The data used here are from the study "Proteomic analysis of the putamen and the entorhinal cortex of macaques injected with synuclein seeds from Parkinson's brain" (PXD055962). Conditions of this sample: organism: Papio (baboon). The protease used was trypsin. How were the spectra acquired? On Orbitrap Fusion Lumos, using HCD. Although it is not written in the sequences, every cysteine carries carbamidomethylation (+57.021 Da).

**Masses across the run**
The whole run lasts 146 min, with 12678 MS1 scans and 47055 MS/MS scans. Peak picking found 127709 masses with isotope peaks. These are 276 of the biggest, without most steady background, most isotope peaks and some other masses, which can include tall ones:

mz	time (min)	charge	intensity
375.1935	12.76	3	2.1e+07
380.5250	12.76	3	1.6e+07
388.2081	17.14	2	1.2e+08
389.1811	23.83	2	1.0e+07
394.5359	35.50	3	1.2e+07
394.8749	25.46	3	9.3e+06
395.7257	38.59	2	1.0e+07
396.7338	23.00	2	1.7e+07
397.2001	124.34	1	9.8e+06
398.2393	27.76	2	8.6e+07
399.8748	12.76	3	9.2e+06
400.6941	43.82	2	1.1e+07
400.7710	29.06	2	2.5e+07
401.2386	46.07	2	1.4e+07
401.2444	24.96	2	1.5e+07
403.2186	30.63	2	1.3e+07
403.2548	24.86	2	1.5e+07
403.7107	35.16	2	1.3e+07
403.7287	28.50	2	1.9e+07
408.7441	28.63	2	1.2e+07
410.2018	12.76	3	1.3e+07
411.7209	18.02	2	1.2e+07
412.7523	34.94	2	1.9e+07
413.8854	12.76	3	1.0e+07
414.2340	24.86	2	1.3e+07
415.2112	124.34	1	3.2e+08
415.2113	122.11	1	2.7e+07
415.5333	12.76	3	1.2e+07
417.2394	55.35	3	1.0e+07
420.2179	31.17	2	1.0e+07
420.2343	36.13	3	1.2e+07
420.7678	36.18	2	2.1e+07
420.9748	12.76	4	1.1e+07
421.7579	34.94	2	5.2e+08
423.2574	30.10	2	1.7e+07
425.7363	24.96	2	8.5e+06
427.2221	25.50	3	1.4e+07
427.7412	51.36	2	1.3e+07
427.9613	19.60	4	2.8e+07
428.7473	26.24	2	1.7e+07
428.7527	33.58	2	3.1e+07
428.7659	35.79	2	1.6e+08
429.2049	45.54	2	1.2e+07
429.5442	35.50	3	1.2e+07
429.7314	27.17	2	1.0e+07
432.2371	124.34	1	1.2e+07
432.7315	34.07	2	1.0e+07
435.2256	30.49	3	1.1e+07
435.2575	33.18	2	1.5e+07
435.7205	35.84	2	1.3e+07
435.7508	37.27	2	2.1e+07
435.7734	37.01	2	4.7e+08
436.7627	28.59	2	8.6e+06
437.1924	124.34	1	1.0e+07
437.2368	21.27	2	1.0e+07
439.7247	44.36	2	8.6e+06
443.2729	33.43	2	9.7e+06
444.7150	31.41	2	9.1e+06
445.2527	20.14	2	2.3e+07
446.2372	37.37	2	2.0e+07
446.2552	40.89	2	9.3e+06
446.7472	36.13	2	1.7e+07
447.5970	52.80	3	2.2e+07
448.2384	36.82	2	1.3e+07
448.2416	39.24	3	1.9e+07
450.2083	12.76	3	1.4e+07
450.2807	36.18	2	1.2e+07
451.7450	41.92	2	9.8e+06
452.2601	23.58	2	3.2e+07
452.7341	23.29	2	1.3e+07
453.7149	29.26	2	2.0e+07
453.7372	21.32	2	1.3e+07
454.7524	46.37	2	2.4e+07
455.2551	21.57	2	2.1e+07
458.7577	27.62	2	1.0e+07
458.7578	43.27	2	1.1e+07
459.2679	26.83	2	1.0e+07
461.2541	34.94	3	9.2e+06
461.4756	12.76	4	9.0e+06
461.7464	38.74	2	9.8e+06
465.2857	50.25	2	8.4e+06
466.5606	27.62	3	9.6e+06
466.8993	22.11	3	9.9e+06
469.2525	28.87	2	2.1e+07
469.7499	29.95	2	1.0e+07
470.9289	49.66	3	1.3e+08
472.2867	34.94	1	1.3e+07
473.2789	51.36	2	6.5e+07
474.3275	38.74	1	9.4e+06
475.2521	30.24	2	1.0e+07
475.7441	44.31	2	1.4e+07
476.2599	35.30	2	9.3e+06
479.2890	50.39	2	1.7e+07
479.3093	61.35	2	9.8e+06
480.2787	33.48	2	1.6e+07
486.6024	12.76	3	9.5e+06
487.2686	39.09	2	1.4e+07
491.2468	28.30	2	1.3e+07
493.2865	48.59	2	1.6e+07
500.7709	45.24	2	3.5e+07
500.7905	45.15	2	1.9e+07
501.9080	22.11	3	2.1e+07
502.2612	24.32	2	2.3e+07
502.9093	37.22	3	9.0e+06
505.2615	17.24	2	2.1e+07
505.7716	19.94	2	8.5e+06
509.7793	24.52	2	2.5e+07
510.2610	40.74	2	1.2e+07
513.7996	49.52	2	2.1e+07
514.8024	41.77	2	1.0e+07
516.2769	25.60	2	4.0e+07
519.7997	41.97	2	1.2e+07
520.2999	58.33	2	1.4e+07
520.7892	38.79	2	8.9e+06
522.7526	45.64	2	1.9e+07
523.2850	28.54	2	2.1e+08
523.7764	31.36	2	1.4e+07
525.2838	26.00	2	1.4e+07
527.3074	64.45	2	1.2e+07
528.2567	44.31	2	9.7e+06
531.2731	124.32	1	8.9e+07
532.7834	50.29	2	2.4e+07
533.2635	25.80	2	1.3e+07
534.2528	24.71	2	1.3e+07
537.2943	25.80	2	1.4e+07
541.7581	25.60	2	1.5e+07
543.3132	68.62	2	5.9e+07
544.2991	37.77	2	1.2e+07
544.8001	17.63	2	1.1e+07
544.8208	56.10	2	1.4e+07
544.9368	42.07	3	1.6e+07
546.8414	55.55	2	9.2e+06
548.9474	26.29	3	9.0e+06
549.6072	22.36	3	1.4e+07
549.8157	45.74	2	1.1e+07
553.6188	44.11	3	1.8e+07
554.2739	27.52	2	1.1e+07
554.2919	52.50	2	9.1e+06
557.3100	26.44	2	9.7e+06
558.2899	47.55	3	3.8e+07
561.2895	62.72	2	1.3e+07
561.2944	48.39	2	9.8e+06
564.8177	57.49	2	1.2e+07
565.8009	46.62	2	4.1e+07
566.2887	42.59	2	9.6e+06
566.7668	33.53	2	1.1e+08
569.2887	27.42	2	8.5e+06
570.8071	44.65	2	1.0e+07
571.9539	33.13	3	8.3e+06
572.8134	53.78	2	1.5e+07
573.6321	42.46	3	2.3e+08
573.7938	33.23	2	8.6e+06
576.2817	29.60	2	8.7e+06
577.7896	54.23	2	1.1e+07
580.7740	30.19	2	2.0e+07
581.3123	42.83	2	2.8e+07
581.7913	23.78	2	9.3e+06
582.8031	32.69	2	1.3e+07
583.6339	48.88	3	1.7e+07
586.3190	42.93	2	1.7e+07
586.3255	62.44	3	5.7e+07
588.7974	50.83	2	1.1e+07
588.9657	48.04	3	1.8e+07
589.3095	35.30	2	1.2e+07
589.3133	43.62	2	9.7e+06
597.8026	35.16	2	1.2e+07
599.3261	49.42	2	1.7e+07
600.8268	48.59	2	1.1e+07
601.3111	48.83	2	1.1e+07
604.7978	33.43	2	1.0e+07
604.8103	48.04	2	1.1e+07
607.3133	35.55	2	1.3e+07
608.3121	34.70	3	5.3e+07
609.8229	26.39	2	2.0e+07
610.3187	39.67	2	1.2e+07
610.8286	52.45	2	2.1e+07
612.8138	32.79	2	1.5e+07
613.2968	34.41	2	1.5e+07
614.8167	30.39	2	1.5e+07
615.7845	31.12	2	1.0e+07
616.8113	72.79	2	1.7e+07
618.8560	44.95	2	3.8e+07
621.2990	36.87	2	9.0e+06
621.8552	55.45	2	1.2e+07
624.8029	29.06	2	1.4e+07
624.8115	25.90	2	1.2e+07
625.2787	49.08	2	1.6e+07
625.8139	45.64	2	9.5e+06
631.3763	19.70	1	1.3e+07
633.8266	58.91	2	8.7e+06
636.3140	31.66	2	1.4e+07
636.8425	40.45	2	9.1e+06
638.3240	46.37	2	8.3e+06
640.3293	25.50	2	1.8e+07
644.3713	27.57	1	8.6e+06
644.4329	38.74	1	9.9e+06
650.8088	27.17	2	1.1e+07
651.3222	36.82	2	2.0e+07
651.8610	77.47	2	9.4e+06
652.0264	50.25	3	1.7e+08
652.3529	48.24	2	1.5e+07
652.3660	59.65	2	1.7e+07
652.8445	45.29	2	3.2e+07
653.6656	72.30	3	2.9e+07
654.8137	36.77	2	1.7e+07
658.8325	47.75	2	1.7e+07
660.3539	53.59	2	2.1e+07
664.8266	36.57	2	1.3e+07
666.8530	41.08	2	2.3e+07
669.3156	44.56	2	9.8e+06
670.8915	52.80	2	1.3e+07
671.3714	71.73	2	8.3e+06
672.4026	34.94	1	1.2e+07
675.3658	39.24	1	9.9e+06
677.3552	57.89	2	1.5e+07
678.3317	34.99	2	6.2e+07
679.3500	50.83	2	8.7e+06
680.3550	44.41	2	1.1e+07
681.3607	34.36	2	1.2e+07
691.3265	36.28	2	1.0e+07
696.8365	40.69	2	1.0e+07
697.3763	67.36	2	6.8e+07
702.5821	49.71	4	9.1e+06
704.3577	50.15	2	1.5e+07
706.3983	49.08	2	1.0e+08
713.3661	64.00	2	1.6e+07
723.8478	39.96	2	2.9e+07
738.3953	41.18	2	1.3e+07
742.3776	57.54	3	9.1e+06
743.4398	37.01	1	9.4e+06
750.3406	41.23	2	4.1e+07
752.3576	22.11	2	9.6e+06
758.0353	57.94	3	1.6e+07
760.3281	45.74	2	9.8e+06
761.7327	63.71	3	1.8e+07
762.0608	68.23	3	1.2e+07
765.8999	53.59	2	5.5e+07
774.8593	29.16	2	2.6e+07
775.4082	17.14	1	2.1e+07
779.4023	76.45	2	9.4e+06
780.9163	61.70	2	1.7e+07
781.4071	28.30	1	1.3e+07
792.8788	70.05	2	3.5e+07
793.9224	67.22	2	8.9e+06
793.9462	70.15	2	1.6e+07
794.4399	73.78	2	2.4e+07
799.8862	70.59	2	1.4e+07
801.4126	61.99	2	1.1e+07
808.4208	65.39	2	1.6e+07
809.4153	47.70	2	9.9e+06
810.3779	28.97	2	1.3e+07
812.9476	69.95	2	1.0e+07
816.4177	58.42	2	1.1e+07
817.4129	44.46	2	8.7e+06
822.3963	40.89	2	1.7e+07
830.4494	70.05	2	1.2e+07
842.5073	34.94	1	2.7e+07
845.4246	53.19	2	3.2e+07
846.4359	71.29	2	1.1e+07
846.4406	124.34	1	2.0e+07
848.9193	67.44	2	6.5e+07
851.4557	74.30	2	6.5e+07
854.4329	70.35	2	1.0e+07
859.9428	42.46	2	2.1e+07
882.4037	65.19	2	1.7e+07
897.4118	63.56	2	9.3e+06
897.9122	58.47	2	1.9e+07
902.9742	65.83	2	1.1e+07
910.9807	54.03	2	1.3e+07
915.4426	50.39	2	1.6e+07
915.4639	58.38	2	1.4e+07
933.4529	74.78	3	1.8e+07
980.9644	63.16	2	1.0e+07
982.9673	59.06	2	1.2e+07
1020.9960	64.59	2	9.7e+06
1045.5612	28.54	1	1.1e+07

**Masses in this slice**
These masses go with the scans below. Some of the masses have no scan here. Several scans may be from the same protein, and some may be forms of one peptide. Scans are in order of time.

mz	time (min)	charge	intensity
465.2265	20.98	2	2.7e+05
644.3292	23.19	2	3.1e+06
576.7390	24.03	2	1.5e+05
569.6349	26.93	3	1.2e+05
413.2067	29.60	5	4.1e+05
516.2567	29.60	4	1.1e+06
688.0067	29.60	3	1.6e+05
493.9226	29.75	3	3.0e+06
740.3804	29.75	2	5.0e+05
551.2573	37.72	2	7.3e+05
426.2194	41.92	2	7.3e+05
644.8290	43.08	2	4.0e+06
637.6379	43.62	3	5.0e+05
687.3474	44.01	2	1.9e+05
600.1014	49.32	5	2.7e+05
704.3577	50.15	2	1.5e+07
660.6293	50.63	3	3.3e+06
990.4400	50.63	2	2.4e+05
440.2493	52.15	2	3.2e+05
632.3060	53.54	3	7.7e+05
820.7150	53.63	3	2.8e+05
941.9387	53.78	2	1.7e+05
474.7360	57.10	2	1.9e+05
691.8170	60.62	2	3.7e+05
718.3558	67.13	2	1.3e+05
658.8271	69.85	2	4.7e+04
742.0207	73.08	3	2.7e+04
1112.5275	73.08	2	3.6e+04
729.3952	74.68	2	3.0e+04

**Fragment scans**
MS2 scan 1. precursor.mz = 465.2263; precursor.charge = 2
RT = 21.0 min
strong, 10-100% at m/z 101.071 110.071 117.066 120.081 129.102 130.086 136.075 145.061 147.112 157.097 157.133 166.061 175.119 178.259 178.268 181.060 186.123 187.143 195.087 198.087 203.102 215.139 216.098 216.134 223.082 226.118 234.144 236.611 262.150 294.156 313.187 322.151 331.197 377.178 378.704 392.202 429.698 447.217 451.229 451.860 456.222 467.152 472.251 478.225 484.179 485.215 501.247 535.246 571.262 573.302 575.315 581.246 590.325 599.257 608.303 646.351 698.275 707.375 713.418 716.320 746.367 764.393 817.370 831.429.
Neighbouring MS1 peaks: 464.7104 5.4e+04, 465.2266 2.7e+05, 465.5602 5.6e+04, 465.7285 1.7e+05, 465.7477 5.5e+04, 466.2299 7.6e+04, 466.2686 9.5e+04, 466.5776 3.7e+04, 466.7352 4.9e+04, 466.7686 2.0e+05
First choice: (fo)-HGVYNPSK
Confidence in the match: probable
Protein: Malate dehydrogenase (MDH2, A0A096NA99, Papio anubis)
Explained peaks: y1 (147.112), y2 (234.144), y3 (331.197), y5 (608.303), y6 (707.375), y7 (764.393), b1 (166.061), b2 (223.082), b3 (322.151), b4 (485.215), b5 (599.257), y1-H2O (129.102), y1-NH3 (130.086), y2-H2O (216.134), y3-H2O (313.187), b5-H2O (581.246), a2 (195.087), a3 (294.156), a5 (571.262), parent-H2O 2+ (456.222), internal-GV (157.097), immonium H (110.071), immonium Y (136.075)

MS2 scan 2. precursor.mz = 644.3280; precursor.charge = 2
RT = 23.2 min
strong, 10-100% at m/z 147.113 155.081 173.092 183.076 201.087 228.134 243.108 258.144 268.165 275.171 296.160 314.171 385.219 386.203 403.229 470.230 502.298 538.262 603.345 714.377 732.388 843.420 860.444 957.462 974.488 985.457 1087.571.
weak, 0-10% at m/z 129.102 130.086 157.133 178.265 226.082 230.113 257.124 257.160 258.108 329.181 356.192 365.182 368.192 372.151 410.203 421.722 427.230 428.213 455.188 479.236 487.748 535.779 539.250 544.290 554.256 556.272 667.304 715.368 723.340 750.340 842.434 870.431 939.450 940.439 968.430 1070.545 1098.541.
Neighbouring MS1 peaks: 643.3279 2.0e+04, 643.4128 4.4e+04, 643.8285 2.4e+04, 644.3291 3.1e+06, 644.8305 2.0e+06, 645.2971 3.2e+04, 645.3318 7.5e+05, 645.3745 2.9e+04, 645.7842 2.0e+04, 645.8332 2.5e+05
First choice: EAINQETVQQK
Confidence in the match: confident
Protein: Microtubule-associated protein (MAP2, A0A8I5NUT6, Papio anubis)
Explained peaks: y1 (147.113), y2 (275.171), y3 (403.229), y4 (502.298), y5 (603.345), y6 (732.388), y7 (860.444), y8 (974.488), y8 2+ (487.748), y9 (1087.571), y9 2+ (544.290), b2 (201.087), b3 (314.171), b4 (428.213), b5 (556.272), y1-H2O (129.102), y1-NH3 (130.086), y2-H2O (257.160), y2-NH3 (258.144), y3-H2O (385.219), y3-NH3 (386.203), y6-H2O (714.377), y7-H2O (842.434), y7-NH3 (843.420), y7-H2O 2+ (421.722), y8-NH3 (957.462), y8-NH3 2+ (479.236), y9-NH3 (1070.545), y9-NH3 2+ (535.779), b2-H2O (183.076), b3-H2O (296.160), b4-H2O (410.203), b5-H2O (538.262), b5-NH3 (539.250), b6-H2O (667.304), a2 (173.092), internal-IN (228.134), internal-QE-CO (230.113), internal-NQ (243.108), internal-QQ (257.124), internal-QE (258.108), internal-TVQ (329.181), internal-INQ (356.192), internal-NQE (372.151), internal-AINQ (427.230)

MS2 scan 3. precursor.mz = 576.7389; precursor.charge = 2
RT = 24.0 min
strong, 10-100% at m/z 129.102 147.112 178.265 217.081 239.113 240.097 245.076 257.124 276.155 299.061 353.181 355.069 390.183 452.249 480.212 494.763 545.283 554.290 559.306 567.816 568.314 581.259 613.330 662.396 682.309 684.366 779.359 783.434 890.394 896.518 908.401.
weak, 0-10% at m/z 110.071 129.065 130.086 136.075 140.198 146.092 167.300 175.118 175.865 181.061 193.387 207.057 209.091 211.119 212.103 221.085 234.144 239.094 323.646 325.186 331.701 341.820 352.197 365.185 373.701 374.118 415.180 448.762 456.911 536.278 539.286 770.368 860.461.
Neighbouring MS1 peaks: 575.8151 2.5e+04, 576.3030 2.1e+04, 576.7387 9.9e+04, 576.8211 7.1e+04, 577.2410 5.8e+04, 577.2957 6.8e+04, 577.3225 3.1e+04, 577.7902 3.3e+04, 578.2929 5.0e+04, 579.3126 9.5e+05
First choice: DEEPTTDMSK
Confidence in the match: confident
Protein: Microtubule-associated protein (MAP2, A0A8I5NUT6, Papio anubis)
Explained peaks: y1 (147.112), y2 (234.144), y3 (365.185), y4 (480.212), y5 (581.259), y6 (682.309), y7 (779.359), y7 2+ (390.183), y8 (908.401), b2 (245.076), b3 (374.118), y1-H2O (129.102), y1-NH3 (130.086), y8-H2O (890.394), a2 (217.081), internal-PTTD (415.180)
Looks chimeric with: QQLVASHLEK (2+), giving b2 (257.124), y2 (276.155), y5 (613.330), y6 (684.366), y7 (783.434), y8 (896.518)

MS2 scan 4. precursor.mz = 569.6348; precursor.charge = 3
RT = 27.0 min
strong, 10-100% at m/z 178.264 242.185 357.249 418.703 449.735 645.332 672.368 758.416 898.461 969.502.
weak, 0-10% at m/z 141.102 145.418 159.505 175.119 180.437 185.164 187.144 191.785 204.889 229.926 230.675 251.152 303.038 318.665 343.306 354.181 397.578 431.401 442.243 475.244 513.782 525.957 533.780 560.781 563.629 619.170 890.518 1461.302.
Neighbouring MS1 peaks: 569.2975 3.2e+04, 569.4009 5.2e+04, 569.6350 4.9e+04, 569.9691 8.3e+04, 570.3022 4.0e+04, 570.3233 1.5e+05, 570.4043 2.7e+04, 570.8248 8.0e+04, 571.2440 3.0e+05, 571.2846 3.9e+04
First choice: ARVDHGAEIITQSPGR
Confidence in the match: probable
Protein: Microtubule-associated protein (MAP2, A0A8I5NUT6, Papio anubis)
Explained peaks: y1 (175.119), y6 (645.332), y7 (758.416), b4 (442.243), b6 2+ (318.665), b7 2+ (354.181), b8 2+ (418.703), b9 2+ (475.244), parent-H2O 3+ (563.629)

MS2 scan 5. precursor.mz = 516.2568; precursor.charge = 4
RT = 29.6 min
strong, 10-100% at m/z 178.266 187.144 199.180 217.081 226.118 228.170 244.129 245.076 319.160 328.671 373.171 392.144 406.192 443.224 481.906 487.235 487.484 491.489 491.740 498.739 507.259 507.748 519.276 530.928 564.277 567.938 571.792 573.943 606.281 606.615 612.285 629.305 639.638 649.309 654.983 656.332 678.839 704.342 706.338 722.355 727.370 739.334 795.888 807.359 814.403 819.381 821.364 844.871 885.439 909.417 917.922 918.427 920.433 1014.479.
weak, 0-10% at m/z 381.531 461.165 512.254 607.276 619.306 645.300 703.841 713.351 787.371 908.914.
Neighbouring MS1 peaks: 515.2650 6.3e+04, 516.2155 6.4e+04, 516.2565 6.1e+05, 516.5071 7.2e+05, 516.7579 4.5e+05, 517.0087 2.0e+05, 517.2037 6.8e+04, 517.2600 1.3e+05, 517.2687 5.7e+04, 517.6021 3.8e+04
First choice: VKDEFSVDKEASAHISGDK
Confidence in the match: confident
Protein: Microtubule-associated protein (MAP2, A0A8I5NUT6, Papio anubis)
Explained peaks: y3 (319.160), y4 (406.192), y5 (519.276), y6 (656.332), y6 2+ (328.671), y7 (727.370), y8 (814.403), y9 (885.439), y9 2+ (443.224), y10 (1014.479), y10 2+ (507.748), y11 2+ (571.792), y11 3+ (381.531), y12 2+ (629.305), y13 2+ (678.839), y14 2+ (722.355), y14 3+ (481.906), y15 2+ (795.888), y15 3+ (530.928), y16 3+ (573.943), y17 2+ (917.922), y17 3+ (612.285), y18 3+ (654.983), y18 4+ (491.489), b2 (228.170), b5 (619.306), b6 (706.338), b8 (920.433), b13 2+ (703.841), y2-H2O (244.129), y10-H2O 2+ (498.739), y14-H2O 2+ (713.351), y15-NH3 2+ (787.371), y17-H2O 2+ (908.914), y17-NH3 2+ (909.417), internal-DE-CO (217.081), internal-DE (245.076), internal-KDE (373.171), internal-DEF (392.144), y18 4+ isotope (491.740), b13 2+ isotope (704.342), y17 2+ isotope (918.427)

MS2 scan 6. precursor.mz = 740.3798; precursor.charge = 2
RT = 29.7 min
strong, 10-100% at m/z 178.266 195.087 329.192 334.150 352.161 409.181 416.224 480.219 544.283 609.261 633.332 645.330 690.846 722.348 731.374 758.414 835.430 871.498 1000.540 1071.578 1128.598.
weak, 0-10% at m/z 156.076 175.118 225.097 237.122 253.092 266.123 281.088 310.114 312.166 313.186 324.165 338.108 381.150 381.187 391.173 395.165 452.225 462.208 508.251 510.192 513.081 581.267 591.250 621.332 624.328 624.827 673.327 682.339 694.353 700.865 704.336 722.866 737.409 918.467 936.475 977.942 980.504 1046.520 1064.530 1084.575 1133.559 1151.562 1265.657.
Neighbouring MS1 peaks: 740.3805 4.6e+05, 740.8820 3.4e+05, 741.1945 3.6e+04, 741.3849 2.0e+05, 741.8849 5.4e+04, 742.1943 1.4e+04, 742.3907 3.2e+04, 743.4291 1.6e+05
Relative to scan 4, the neutral mass is about 227.14 Da lighter. Shared peaks include that scan's y1, y6 and y7.
First choice: VDHGAEIITQSPGR
Confidence in the match: confident
Protein: Microtubule-associated protein (MAP2, A0A8I5NUT6, Papio anubis)
Explained peaks: y1 (175.118), y3 (329.192), y4 (416.224), y5 (544.283), y6 (645.330), y7 (758.414), y8 (871.498), y9 (1000.540), y10 (1071.578), y11 (1128.598), y12 (1265.657), y12 2+ (633.332), y13 2+ (690.846), b3 (352.161), b4 (409.181), b5 (480.219), b6 (609.261), b7 (722.348), b8 (835.430), b9 (936.475), b10 (1064.530), b11 (1151.562), y3-NH3 (312.166), y12-H2O 2+ (624.328), b3-H2O (334.150), b4-H2O (391.173), b5-H2O (462.208), b6-H2O (591.250), b7-H2O (704.336), b9-H2O (918.467), b10-H2O (1046.520), b11-H2O (1133.559), a3 (324.165), a4 (381.187), a5 (452.225), a6 (581.267), a7 (694.353), parent-H2O 2+ (731.374), internal-HG (195.087), internal-DH-CO (225.097), internal-DH (253.092), internal-HGA (266.123), internal-DHG (310.114), internal-DHGA (381.150), internal-HGAE (395.165), y12-H2O 2+ isotope (624.827)

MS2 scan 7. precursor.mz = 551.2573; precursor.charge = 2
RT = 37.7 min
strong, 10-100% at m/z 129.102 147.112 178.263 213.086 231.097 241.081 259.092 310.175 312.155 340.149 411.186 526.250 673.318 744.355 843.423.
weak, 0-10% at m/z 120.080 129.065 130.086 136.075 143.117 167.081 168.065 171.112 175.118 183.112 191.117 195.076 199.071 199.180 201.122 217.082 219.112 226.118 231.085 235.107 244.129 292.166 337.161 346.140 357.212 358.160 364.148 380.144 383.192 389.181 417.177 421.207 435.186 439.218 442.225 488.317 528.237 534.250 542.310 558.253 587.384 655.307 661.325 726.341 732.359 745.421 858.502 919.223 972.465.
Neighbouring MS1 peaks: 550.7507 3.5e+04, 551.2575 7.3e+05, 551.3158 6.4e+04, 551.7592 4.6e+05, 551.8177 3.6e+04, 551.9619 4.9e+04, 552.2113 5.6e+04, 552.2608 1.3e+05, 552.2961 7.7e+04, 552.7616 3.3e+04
First choice: EEVAFSEYK
Confidence in the match: confident
Protein: Microtubule-associated protein (MAP2, A0A8I5NUT6, Papio anubis)
Explained peaks: y1 (147.112), y2 (310.175), y3 (439.218), y4 (526.250), y5 (673.318), y5 2+ (337.161), y6 (744.355), y7 (843.423), y8 (972.465), b2 (259.092), b3 (358.160), y1-H2O (129.102), y1-NH3 (130.086), y2-H2O (292.166), y3-H2O (421.207), y5-H2O (655.307), y6-H2O (726.341), b2-H2O (241.081), b3-H2O (340.149), b4-H2O (411.186), b5-H2O (558.253), a2 (231.097), internal-VA-CO (143.117), internal-VA (171.112), internal-AF-CO (191.117), internal-SE-H2O (199.071), internal-SE (217.082), internal-AF (219.112), internal-FS (235.107), internal-FSE-H2O (346.140), internal-FSE (364.148), internal-SEY (380.144), internal-AFSE (435.186), immonium F (120.080), immonium Y (136.075)

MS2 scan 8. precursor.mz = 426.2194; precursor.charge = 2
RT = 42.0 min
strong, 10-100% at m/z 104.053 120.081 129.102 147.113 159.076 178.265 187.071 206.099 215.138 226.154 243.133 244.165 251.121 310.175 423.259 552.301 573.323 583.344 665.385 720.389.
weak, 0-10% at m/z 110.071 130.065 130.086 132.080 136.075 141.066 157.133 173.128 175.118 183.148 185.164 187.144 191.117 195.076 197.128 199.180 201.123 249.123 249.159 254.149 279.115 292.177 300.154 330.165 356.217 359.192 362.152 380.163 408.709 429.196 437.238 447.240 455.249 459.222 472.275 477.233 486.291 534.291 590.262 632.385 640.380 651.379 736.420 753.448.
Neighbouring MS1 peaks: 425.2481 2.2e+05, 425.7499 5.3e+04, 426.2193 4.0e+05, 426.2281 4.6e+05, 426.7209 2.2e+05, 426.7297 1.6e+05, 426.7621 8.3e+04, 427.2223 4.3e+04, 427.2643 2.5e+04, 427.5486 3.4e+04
First choice: MFTIDPK
Confidence in the match: confident
Protein: Microtubule-associated protein (MAP2, A0A8I5NUT6, Papio anubis)
Explained peaks: y1 (147.113), y2 (244.165), y3 (359.192), y4 (472.275), y5 (573.323), y6 (720.389), b2 (279.115), b3 (380.163), y1-H2O (129.102), y1-NH3 (130.086), y2-H2O (226.154), y4-NH3 (455.249), b3-H2O (362.152), b5-H2O (590.262), a2 (251.121), internal-TI-CO (187.144), internal-TI-H2O (197.128), internal-TI (215.138), internal-FT (249.123), internal-TID (330.165), internal-FTID (477.233), immonium M (104.053), immonium F (120.081)
Looks chimeric with: DALEIYK (2+), giving b2 (187.071), b3 (300.154), y2 (310.175), y3 (423.259), b4 (429.196), y4 (552.301), y5 (665.385), y6 (736.420)

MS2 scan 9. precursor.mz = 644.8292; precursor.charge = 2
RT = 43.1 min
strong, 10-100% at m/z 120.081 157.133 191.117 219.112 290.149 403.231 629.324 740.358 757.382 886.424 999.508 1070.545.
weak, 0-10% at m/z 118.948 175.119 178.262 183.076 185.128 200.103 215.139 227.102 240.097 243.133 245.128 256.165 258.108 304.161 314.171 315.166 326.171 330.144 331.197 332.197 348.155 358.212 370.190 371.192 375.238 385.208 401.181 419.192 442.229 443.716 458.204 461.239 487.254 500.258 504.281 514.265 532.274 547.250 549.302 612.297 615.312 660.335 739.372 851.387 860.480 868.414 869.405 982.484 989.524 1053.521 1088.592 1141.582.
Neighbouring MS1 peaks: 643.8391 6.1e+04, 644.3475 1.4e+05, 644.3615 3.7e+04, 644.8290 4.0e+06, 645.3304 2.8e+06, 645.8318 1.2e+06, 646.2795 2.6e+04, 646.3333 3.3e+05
First choice: FAALEQPEVER
Confidence in the match: confident
Protein: Microtubule-associated protein (MAP2, A0A8I5NUT6, Papio anubis)
Explained peaks: y1 (175.119), y2 (304.161), y5 (629.324), y5 2+ (315.166), y7 2+ (443.716), y8 (999.508), y8 2+ (500.258), y9 (1070.545), y10 (1141.582), b2 (219.112), b3 (290.149), b4 (403.231), b5 (532.274), b6 (660.335), b7 (757.382), b8 (886.424), y5-NH3 (612.297), y6-H2O 2+ (370.190), y8-NH3 (982.484), y9-NH3 (1053.521), b5-H2O (514.265), b7-H2O (739.372), b7-NH3 (740.358), b8-H2O (868.414), b8-NH3 (869.405), a2 (191.117), a4 (375.238), a5 (504.281), internal-AL-CO (157.133), internal-AL (185.128), internal-LE-CO (215.139), internal-PE (227.102), internal-EQ-H2O (240.097), internal-LE (243.133), internal-AAL (256.165), internal-EQ (258.108), internal-ALE (314.171), internal-PEV (326.171), internal-LEQ (371.192), internal-AALE (385.208), internal-ALEQ (442.229), immonium F (120.081)

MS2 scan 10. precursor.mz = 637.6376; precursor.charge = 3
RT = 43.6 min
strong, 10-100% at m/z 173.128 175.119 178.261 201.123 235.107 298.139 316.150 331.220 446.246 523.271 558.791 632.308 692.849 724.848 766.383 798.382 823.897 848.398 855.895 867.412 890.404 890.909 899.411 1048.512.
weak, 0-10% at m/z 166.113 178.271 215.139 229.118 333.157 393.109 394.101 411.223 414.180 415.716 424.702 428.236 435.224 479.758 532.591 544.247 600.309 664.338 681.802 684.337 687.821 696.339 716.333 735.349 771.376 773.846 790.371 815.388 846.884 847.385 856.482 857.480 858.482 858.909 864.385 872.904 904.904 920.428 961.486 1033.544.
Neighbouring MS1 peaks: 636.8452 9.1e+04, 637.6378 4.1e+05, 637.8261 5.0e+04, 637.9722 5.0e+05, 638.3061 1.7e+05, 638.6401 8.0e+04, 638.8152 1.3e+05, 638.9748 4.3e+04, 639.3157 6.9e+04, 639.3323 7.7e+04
First choice: ISDFGQM(ox)ASGLNIDDRR
Confidence in the match: confident
Protein: Microtubule-associated protein (MAP2, A0A8I5NUT6, Papio anubis)
Explained peaks: y1 (175.119), y2 (331.220), y2 2+ (166.113), y3 (446.246), y8 2+ (479.758), y9 2+ (523.271), y10 2+ (558.791), y11 2+ (632.308), y12 2+ (696.339), y13 2+ (724.848), y14 2+ (798.382), y14 3+ (532.591), y15 2+ (855.895), y16 2+ (899.411), b2 (201.123), b3 (316.150), y3-H2O (428.236), y4-NH3 (544.247), y6-NH3 (771.376), y11-CH4SO 2+ (600.309), y12-CH4SO 2+ (664.338), y12-NH3 2+ (687.821), y13-CH4SO 2+ (692.849), y13-NH3 2+ (716.333), y14-CH4SO 2+ (766.383), y15-CH4SO 2+ (823.897), y15-H2O 2+ (846.884), y15-NH3 2+ (847.385), y16-CH4SO 2+ (867.412), y16-H2O 2+ (890.404), b3-H2O (298.139), a2 (173.128), internal-ID (229.118), internal-FGQ (333.157), y16-H2O 2+ isotope (890.909)

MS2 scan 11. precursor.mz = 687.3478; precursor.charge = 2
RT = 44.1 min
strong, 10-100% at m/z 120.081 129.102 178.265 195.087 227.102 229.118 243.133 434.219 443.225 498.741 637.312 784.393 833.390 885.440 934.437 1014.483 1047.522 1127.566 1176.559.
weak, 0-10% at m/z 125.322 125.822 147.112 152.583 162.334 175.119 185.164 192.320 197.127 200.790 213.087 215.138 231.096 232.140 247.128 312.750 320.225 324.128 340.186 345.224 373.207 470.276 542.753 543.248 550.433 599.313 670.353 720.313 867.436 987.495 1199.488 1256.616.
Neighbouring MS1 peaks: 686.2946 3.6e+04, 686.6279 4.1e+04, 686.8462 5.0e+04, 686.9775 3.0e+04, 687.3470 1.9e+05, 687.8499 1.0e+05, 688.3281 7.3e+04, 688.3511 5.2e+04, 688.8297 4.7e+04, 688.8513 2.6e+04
First choice: VPELTACQELGR at M+1
Confidence in the match: confident
Protein: Spectrin beta, non-erythrocytic 4 (SPTBN4, A0A0A0MV35, Papio anubis)
Explained peaks: y1 (175.119), y2 (232.140), y3 (345.224), y7 (833.390), y8 (934.437), y9 (1047.522), y10 (1176.559), y11 2+ (637.312), b2 (197.127)

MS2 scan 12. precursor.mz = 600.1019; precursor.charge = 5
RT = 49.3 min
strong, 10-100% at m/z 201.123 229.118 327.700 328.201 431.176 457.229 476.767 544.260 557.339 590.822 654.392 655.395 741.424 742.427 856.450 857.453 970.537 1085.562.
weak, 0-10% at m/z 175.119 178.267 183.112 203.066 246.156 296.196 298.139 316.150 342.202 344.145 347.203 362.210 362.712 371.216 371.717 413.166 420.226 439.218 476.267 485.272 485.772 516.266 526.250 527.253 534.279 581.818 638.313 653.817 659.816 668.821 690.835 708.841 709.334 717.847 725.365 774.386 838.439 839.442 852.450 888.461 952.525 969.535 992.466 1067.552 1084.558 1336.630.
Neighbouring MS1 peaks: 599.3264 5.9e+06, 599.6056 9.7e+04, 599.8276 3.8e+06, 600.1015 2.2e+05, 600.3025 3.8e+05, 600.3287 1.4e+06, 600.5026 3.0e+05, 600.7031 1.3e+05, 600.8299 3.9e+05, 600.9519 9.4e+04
First choice: ESKPPKPADEEAGIIQTSTEHIFSEQK
Confidence in the match: possible
Protein: Microtubule-associated protein (MAP2, A0A8I5NUT6, Papio anubis), if the peptide is right
Explained peaks: y5 (638.313), y7 (888.461), y11 2+ (653.817), y12 2+ (717.847), y13 2+ (774.386), b13 (1336.630), b13 2+ (668.821), b14 2+ (725.365), y12-H2O 2+ (708.841), y12-NH3 2+ (709.334), b13-H2O 2+ (659.816)
Looks chimeric with: LDIDSPPITAR (2+), giving y1 (175.119), b2 (229.118), y2 (246.156), b3 (342.202), y3 (347.203), b4 (457.229), b5 (544.260), y5 (557.339), y6 (654.392), y7 (741.424), y8 (856.450), y9 (969.535), y10 (1084.558)

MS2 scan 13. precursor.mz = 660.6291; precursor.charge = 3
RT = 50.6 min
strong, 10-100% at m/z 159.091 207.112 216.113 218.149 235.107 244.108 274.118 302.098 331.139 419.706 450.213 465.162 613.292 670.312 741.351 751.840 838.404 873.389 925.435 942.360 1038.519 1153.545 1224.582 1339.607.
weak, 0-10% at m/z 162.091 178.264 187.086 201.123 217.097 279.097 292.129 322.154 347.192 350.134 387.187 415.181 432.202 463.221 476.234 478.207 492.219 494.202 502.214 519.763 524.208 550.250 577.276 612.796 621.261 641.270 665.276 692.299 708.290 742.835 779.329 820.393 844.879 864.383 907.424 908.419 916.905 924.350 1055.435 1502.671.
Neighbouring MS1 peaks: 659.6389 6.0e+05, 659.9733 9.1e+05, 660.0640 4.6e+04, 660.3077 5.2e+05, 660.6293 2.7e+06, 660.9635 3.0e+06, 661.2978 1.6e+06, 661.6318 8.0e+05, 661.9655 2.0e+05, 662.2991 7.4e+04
First choice: FSGWYDADLSPAGHEEAK
Confidence in the match: confident
Protein: Phosphoglycerate mutase (PGAM1, A0A096P603, Papio anubis)
Explained peaks: y2 (218.149), y3 (347.192), y4 (476.234), y5 (613.292), y6 (670.312), y7 (741.351), y8 (838.404), y8 2+ (419.706), y9 (925.435), y9 2+ (463.221), y10 (1038.519), y10 2+ (519.763), y11 (1153.545), y11 2+ (577.276), y12 (1224.582), y12 2+ (612.796), y13 (1339.607), y14 (1502.671), y14 2+ (751.840), y15 2+ (844.879), y16 2+ (873.389), y17 2+ (916.905), b2 (235.107), b3 (292.129), b4 (478.207), b5 (641.270), b8 (942.360), b9 (1055.435), y2-NH3 (201.123), y8-H2O (820.393), y9-H2O (907.424), y14-H2O 2+ (742.835), y16-H2O 2+ (864.383), b2-H2O (217.097), b3-H2O (274.118), b8-H2O (924.350), a2 (207.112), a4 (450.213), internal-GW-CO (216.113), internal-GW (244.108), internal-YD (279.097), internal-DAD (302.098), internal-SGW (331.139), internal-YDA (350.134), internal-ADLS (387.187), internal-DADL (415.181), internal-YDAD (465.162), internal-PAGHE (492.219), internal-SGWY (494.202), internal-PAGHEE (621.261), immonium W (159.091)

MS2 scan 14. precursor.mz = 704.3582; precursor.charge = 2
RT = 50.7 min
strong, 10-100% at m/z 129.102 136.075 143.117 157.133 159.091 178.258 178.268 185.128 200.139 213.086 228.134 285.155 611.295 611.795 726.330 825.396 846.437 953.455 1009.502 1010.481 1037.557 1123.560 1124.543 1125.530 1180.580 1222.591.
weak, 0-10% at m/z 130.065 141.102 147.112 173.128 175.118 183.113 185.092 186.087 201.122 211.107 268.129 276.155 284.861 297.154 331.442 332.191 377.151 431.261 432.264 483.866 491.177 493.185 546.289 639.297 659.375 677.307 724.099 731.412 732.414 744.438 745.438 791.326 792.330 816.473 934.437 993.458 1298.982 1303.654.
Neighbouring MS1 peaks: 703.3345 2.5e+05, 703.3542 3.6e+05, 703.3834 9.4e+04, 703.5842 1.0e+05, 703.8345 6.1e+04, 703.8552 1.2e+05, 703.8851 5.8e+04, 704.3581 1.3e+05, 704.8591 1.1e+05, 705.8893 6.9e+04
First choice: NLGIGQVSSFEEK
Confidence in the match: confident
Protein: Malate dehydrogenase (MDH2, A0A096NA99, Papio anubis)
Explained peaks: y1 (147.112), y2 (276.155), y5 (639.297), y6 (726.330), y7 (825.396), y8 (953.455), y9 (1010.481), y10 (1123.560), y11 (1180.580), b2 (228.134), b3 (285.155), y1-H2O (129.102), y9-NH3 (993.458), b2-NH3 (211.107), b3-NH3 (268.129), a2 (200.139), internal-GQ (186.087)
Looks chimeric with: LAPDYDALDVANK (2+), giving b2 (185.128), y3 (332.191), y4 (431.261), y5 (546.289), y6 (659.375)

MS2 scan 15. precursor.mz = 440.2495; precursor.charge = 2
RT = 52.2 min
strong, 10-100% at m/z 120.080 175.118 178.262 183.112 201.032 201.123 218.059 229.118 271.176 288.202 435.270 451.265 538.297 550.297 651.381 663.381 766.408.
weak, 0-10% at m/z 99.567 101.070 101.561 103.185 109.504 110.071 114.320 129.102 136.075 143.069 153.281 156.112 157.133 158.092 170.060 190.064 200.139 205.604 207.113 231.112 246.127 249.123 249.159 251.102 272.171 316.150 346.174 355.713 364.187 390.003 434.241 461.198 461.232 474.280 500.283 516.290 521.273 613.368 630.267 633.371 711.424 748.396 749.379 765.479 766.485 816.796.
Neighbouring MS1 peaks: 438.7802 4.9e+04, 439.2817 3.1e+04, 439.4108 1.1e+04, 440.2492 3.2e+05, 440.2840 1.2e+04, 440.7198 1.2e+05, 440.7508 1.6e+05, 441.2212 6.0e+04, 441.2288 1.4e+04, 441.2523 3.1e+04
First choice: IDLSYLR
Confidence in the match: confident
Protein: Deaminated glutathione amidase (NIT1, A0A096N0T0, Papio anubis)
Explained peaks: y1 (175.118), y2 (288.202), y3 (451.265), y4 (538.297), y5 (651.381), y6 (766.408), b2 (229.118), y1-NH3 (158.092), y2-NH3 (271.176), y3-NH3 (434.241), y4-NH3 (521.273), y5-H2O (633.371), y6-H2O (748.396), y6-NH3 (749.379), a2 (201.123), internal-SY (251.102), internal-DLS (316.150), internal-LSY-H2O (346.174), internal-LSY (364.187), immonium Y (136.075)

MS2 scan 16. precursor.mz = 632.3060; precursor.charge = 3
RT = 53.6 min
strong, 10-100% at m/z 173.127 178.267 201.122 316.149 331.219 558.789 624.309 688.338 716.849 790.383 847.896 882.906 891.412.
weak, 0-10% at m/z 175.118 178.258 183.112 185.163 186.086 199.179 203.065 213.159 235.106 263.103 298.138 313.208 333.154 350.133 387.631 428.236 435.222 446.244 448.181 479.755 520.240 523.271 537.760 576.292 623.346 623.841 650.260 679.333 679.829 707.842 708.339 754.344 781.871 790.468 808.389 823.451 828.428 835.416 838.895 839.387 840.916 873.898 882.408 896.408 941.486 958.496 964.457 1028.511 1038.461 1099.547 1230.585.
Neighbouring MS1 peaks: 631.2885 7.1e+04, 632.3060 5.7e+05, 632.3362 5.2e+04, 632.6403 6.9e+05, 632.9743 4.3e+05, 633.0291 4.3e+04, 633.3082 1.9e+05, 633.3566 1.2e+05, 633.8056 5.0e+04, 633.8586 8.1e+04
Compared with scan 10, this peptide measures about 15.99 Da lighter. Shared peaks include that scan's b2, b3, y1, y2, y3, y8 2+, y9 2+ and y10 2+. Moved by the same mass, divided by the ion's charge: scan 10's y11 2+ to 624.309, y12 2+ to 688.338, y13 2+ to 716.849, y14 2+ to 790.383, y15 2+ to 847.896.
First choice: ISDFGQMASGLNIDDRR
Confidence in the match: confident
Protein: Microtubule-associated protein (MAP2, A0A8I5NUT6, Papio anubis)
Explained peaks: y1 (175.118), y2 (331.219), y3 (446.244), y8 (958.496), y8 2+ (479.755), y9 2+ (523.271), y10 2+ (558.789), y11 2+ (624.309), y12 2+ (688.338), y13 2+ (716.849), y14 2+ (790.383), y15 2+ (847.896), y16 2+ (891.412), b2 (201.122), b3 (316.149), b5 (520.240), y2-H2O (313.208), y3-H2O (428.236), y9-NH3 (1028.511), y10-NH3 (1099.547), y11-NH3 (1230.585), y12-H2O 2+ (679.333), y12-NH3 2+ (679.829), y13-H2O 2+ (707.842), y13-NH3 2+ (708.339), y14-NH3 2+ (781.871), y15-H2O 2+ (838.895), y15-NH3 2+ (839.387), y16-H2O 2+ (882.408), y16-NH3 2+ (882.906), b2-H2O (183.112), b3-H2O (298.138), a2 (173.127), internal-GQ (186.086), internal-SD (203.065), internal-DF-CO (235.106), internal-DF (263.103), internal-FGQ (333.154), internal-SDF (350.133), internal-DFGQ (448.181)

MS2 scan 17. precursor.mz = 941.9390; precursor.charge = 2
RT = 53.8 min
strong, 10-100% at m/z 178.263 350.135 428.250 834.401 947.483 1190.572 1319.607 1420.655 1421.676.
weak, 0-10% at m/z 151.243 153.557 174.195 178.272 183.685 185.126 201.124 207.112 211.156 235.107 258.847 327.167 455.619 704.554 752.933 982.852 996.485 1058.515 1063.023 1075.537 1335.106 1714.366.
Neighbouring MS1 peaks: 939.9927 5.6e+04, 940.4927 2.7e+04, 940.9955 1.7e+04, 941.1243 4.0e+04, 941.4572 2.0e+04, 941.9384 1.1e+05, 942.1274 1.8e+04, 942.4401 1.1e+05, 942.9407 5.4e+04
First choice: YADLTEDQLPSCE(me)SLK
Confidence in the match: likely
Protein: Phosphoglycerate mutase (PGAM1, A0A096P603, Papio anubis), if the peptide is right
Explained peaks: y7 (834.401), y8 (947.483), y9 (1075.537), y10 (1190.572), y11 (1319.607), y12 (1420.655), b2 (235.107), b3 (350.135), y9-NH3 (1058.515), a2 (207.112), internal-SL (201.124)

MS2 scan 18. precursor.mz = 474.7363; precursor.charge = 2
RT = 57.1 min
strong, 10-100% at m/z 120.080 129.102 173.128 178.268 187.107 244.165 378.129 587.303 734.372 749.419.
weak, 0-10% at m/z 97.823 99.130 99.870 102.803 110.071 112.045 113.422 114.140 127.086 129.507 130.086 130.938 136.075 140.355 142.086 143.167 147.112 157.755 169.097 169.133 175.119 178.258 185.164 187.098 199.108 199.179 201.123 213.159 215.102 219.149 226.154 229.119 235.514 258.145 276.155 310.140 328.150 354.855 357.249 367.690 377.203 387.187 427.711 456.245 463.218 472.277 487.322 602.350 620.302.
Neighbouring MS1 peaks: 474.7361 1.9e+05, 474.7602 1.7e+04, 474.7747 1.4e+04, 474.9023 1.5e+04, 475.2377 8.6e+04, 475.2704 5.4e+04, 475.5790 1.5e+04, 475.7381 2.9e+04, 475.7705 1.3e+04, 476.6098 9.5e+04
First choice: DVFDDIPK
Confidence in the match: confident
Protein: Microtubule-associated protein (MAP2, A0A8I5NUT6, Papio anubis)
Explained peaks: y1 (147.112), y2 (244.165), y3 (357.249), y4 (472.277), y5 (587.303), y6 (734.372), y6 2+ (367.690), b2 (215.102), y1-H2O (129.102), y1-NH3 (130.086), y2-H2O (226.154), a2 (187.107), internal-DI-CO (201.123), internal-DI (229.119), internal-FDD (378.129), immonium F (120.080)

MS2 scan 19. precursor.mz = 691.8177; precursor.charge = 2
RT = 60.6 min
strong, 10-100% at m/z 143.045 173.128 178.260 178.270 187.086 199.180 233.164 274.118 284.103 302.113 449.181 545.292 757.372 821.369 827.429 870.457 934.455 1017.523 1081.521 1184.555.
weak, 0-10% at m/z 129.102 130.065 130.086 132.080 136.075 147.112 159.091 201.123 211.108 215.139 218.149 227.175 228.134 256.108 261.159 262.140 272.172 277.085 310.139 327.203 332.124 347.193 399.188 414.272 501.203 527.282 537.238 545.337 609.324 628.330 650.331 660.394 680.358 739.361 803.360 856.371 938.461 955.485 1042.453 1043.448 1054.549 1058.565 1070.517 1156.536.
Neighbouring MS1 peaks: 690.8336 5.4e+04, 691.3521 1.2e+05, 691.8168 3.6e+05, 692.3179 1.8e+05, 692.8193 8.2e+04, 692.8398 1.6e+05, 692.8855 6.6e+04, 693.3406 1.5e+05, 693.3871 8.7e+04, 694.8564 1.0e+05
First choice: DWFIEM(ox)PTEAK
Confidence in the match: confident
Protein: Microtubule-associated protein (MAP2, A0A8I5NUT6, Papio anubis)
Explained peaks: y1 (147.112), y2 (218.149), y3 (347.193), y5 (545.292), y7 (821.369), y8 (934.455), y9 (1081.521), b2 (302.113), b3 (449.181), y1-H2O (129.102), y1-NH3 (130.086), y2-NH3 (201.123), y5-H2O (527.282), y6-CH4SO (628.330), y7-CH4SO (757.372), y7-H2O (803.360), y8-CH4SO (870.457), y9-CH4SO (1017.523), b2-H2O (284.103), a2 (274.118), internal-FI-CO (233.164), internal-FI (261.159), internal-EM(ox) (277.085), internal-PTEA (399.188), internal-FIEM(ox) (537.238), immonium W (159.091)

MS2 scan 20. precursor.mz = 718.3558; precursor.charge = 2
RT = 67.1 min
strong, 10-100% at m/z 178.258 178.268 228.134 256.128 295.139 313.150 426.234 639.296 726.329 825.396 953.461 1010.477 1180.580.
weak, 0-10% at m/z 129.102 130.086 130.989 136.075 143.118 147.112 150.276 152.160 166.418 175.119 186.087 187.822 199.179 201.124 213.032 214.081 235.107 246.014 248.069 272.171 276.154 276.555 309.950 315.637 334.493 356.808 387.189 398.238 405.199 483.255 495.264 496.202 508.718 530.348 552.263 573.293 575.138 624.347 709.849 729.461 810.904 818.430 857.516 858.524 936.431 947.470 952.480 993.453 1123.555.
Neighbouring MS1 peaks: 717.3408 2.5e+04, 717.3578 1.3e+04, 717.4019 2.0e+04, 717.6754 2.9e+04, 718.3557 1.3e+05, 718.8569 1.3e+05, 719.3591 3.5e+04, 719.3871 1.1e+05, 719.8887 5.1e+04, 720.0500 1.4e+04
Against scan 14, the neutral mass is about 28.00 Da heavier. Recurring here: that scan's y2, y5, y6, y7, y8, y9, y10 and y11. Shifted by that mass: scan 14's b2 to 256.128, b3 to 313.150.
First choice: (fo)-NLGIGQVSSFEEK
Confidence in the match: probable
Protein: Malate dehydrogenase (MDH2, A0A096NA99, Papio anubis)
Explained peaks: y1 (147.112), y2 (276.154), y3 (405.199), y4 (552.263), y5 (639.296), y6 (726.329), y7 (825.396), y8 (953.461), y9 (1010.477), y10 (1123.555), y11 (1180.580), b2 (256.128), b3 (313.150), b4 (426.234), b5 (483.255), y1-H2O (129.102), y1-NH3 (130.086), y3-H2O (387.189), y8-NH3 (936.431), y9-NH3 (993.453), b3-H2O (295.139), a2 (228.134), a4 (398.238), internal-GQ (186.087), internal-SF (235.107)

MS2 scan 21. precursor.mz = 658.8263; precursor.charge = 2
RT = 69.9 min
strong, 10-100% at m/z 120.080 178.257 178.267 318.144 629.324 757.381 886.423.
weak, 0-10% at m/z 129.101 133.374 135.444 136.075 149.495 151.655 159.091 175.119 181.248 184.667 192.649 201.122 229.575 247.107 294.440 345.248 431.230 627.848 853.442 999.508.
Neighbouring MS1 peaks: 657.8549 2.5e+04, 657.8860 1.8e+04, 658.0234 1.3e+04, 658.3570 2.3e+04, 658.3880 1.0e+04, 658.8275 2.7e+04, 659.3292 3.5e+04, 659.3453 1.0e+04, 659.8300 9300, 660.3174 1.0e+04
Compared with scan 9, this peptide measures about 27.99 Da heavier. Recurring here: scan 9's y1, y5 and y8. Moved by the same mass: scan 9's b2 to 247.107, b3 to 318.144, b4 to 431.230.
First choice: (fo)-FAALEQPEVER
Confidence in the match: probable
Protein: Microtubule-associated protein (MAP2, A0A8I5NUT6, Papio anubis)
Explained peaks: y1 (175.119), y5 (629.324), y6 (757.381), y7 (886.423), y8 (999.508), b2 (247.107), b3 (318.144), b4 (431.230), immonium F (120.080)

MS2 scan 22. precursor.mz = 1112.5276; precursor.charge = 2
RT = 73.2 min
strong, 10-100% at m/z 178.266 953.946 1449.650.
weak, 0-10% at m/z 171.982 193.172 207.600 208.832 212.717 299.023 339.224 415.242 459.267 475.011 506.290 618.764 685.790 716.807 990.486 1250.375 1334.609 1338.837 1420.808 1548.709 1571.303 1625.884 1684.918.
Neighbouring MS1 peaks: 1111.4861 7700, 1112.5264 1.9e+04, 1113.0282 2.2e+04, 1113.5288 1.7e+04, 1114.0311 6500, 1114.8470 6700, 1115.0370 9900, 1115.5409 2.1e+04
First choice: LGFPGGFVDTQDSSLEDGLNR
Confidence in the match: probable
Protein: U8 snoRNA-decapping enzyme (NUDT16, A0A096MTN4, Papio anubis)
Explained peaks: y4 (459.267), y9 (990.486), y12 (1334.609), y13 (1449.650), y14 (1548.709), y18 2+ (953.946), b4 (415.242), y13-NH3 2+ (716.807)

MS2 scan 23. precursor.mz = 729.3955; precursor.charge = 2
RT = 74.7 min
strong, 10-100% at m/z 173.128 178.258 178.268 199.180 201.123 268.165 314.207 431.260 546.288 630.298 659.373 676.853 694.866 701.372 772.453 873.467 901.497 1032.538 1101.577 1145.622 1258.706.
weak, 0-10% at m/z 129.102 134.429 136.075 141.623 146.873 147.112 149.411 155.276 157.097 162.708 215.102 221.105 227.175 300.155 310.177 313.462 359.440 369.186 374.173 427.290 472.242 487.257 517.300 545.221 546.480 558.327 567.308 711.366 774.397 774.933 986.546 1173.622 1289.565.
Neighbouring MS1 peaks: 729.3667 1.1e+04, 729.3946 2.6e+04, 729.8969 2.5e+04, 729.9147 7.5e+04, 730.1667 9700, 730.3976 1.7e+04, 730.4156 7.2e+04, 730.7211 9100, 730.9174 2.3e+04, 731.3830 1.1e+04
First choice: ATLADIVEQLQEK
Confidence in the match: probable
Protein: Spectrin beta, non-erythrocytic 4 (SPTBN4, A0A0A0MV35, Papio anubis)
Explained peaks: y1 (147.112), y4 (517.300), y6 (774.397), y7 (873.467), y8 (986.546), y9 (1101.577), b5 (472.242), y1-H2O (129.102), b3-H2O (268.165), b6-H2O (567.308)

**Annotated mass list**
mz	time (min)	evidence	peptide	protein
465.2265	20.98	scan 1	(fo)-HGVYNPSK	MDH2
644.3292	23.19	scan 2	EAINQETVQQK	MAP2
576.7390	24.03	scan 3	DEEPTTDMSK	MAP2
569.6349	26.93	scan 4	ARVDHGAEIITQSPGR	MAP2
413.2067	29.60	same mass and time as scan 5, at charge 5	VKDEFSVDKEASAHISGDK	MAP2
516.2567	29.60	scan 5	VKDEFSVDKEASAHISGDK	MAP2
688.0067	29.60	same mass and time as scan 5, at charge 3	VKDEFSVDKEASAHISGDK	MAP2
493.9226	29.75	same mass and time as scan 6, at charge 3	VDHGAEIITQSPGR	MAP2
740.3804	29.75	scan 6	VDHGAEIITQSPGR	MAP2
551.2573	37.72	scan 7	EEVAFSEYK	MAP2
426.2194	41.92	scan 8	MFTIDPK	MAP2
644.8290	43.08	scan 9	FAALEQPEVER	MAP2
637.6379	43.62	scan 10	ISDFGQM(ox)ASGLNIDDRR	MAP2
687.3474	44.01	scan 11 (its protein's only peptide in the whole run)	VPELTACQELGR at M+1	SPTBN4 (rests on one peptide)
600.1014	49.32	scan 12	ESKPPKPADEEAGIIQTSTEHIFSEQK (uncertain)	MAP2, if the peptide is right
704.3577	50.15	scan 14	NLGIGQVSSFEEK	MDH2
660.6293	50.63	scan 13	FSGWYDADLSPAGHEEAK	PGAM1
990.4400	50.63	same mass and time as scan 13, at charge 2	FSGWYDADLSPAGHEEAK	PGAM1
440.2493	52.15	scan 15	IDLSYLR	NIT1
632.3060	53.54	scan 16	ISDFGQMASGLNIDDRR	MAP2
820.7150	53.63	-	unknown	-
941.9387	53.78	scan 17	YADLTEDQLPSCE(me)SLK (uncertain)	PGAM1, if the peptide is right
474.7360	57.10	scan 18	DVFDDIPK	MAP2
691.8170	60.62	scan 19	DWFIEM(ox)PTEAK	MAP2
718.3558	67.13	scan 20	(fo)-NLGIGQVSSFEEK	MDH2
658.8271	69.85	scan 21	(fo)-FAALEQPEVER	MAP2
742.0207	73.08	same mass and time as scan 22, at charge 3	LGFPGGFVDTQDSSLEDGLNR	NUDT16
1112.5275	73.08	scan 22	LGFPGGFVDTQDSSLEDGLNR	NUDT16
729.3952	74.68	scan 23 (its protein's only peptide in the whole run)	ATLADIVEQLQEK	SPTBN4 (rests on one peptide)

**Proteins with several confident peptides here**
- Scans 1, 14 and 20: 2 peptides of Malate dehydrogenase (MDH2, A0A096NA99, Papio anubis). These scans cover residues 158-165 and 302-314 of its 338 residues.
- Scans 2, 3, 4, 5, 6, 7, 8, 9, 10, 16, 18, 19 and 21: 11 peptides of Microtubule-associated protein (MAP2, A0A8I5NUT6, Papio anubis). These scans cover residues 346-356, 378-385, 495-505, 568-577, 741-747, 1007-1025, 1132-1148, 1393-1403, 1439-1447 and 1909-1924 of its 1994 residues. Scan 12 may belong here too.
- Scans 11 and 23: 2 peptides of Spectrin beta, non-erythrocytic 4 (SPTBN4, A0A0A0MV35, Papio anubis). These scans cover residues 1996-2007 and 2322-2334 of its 2565 residues.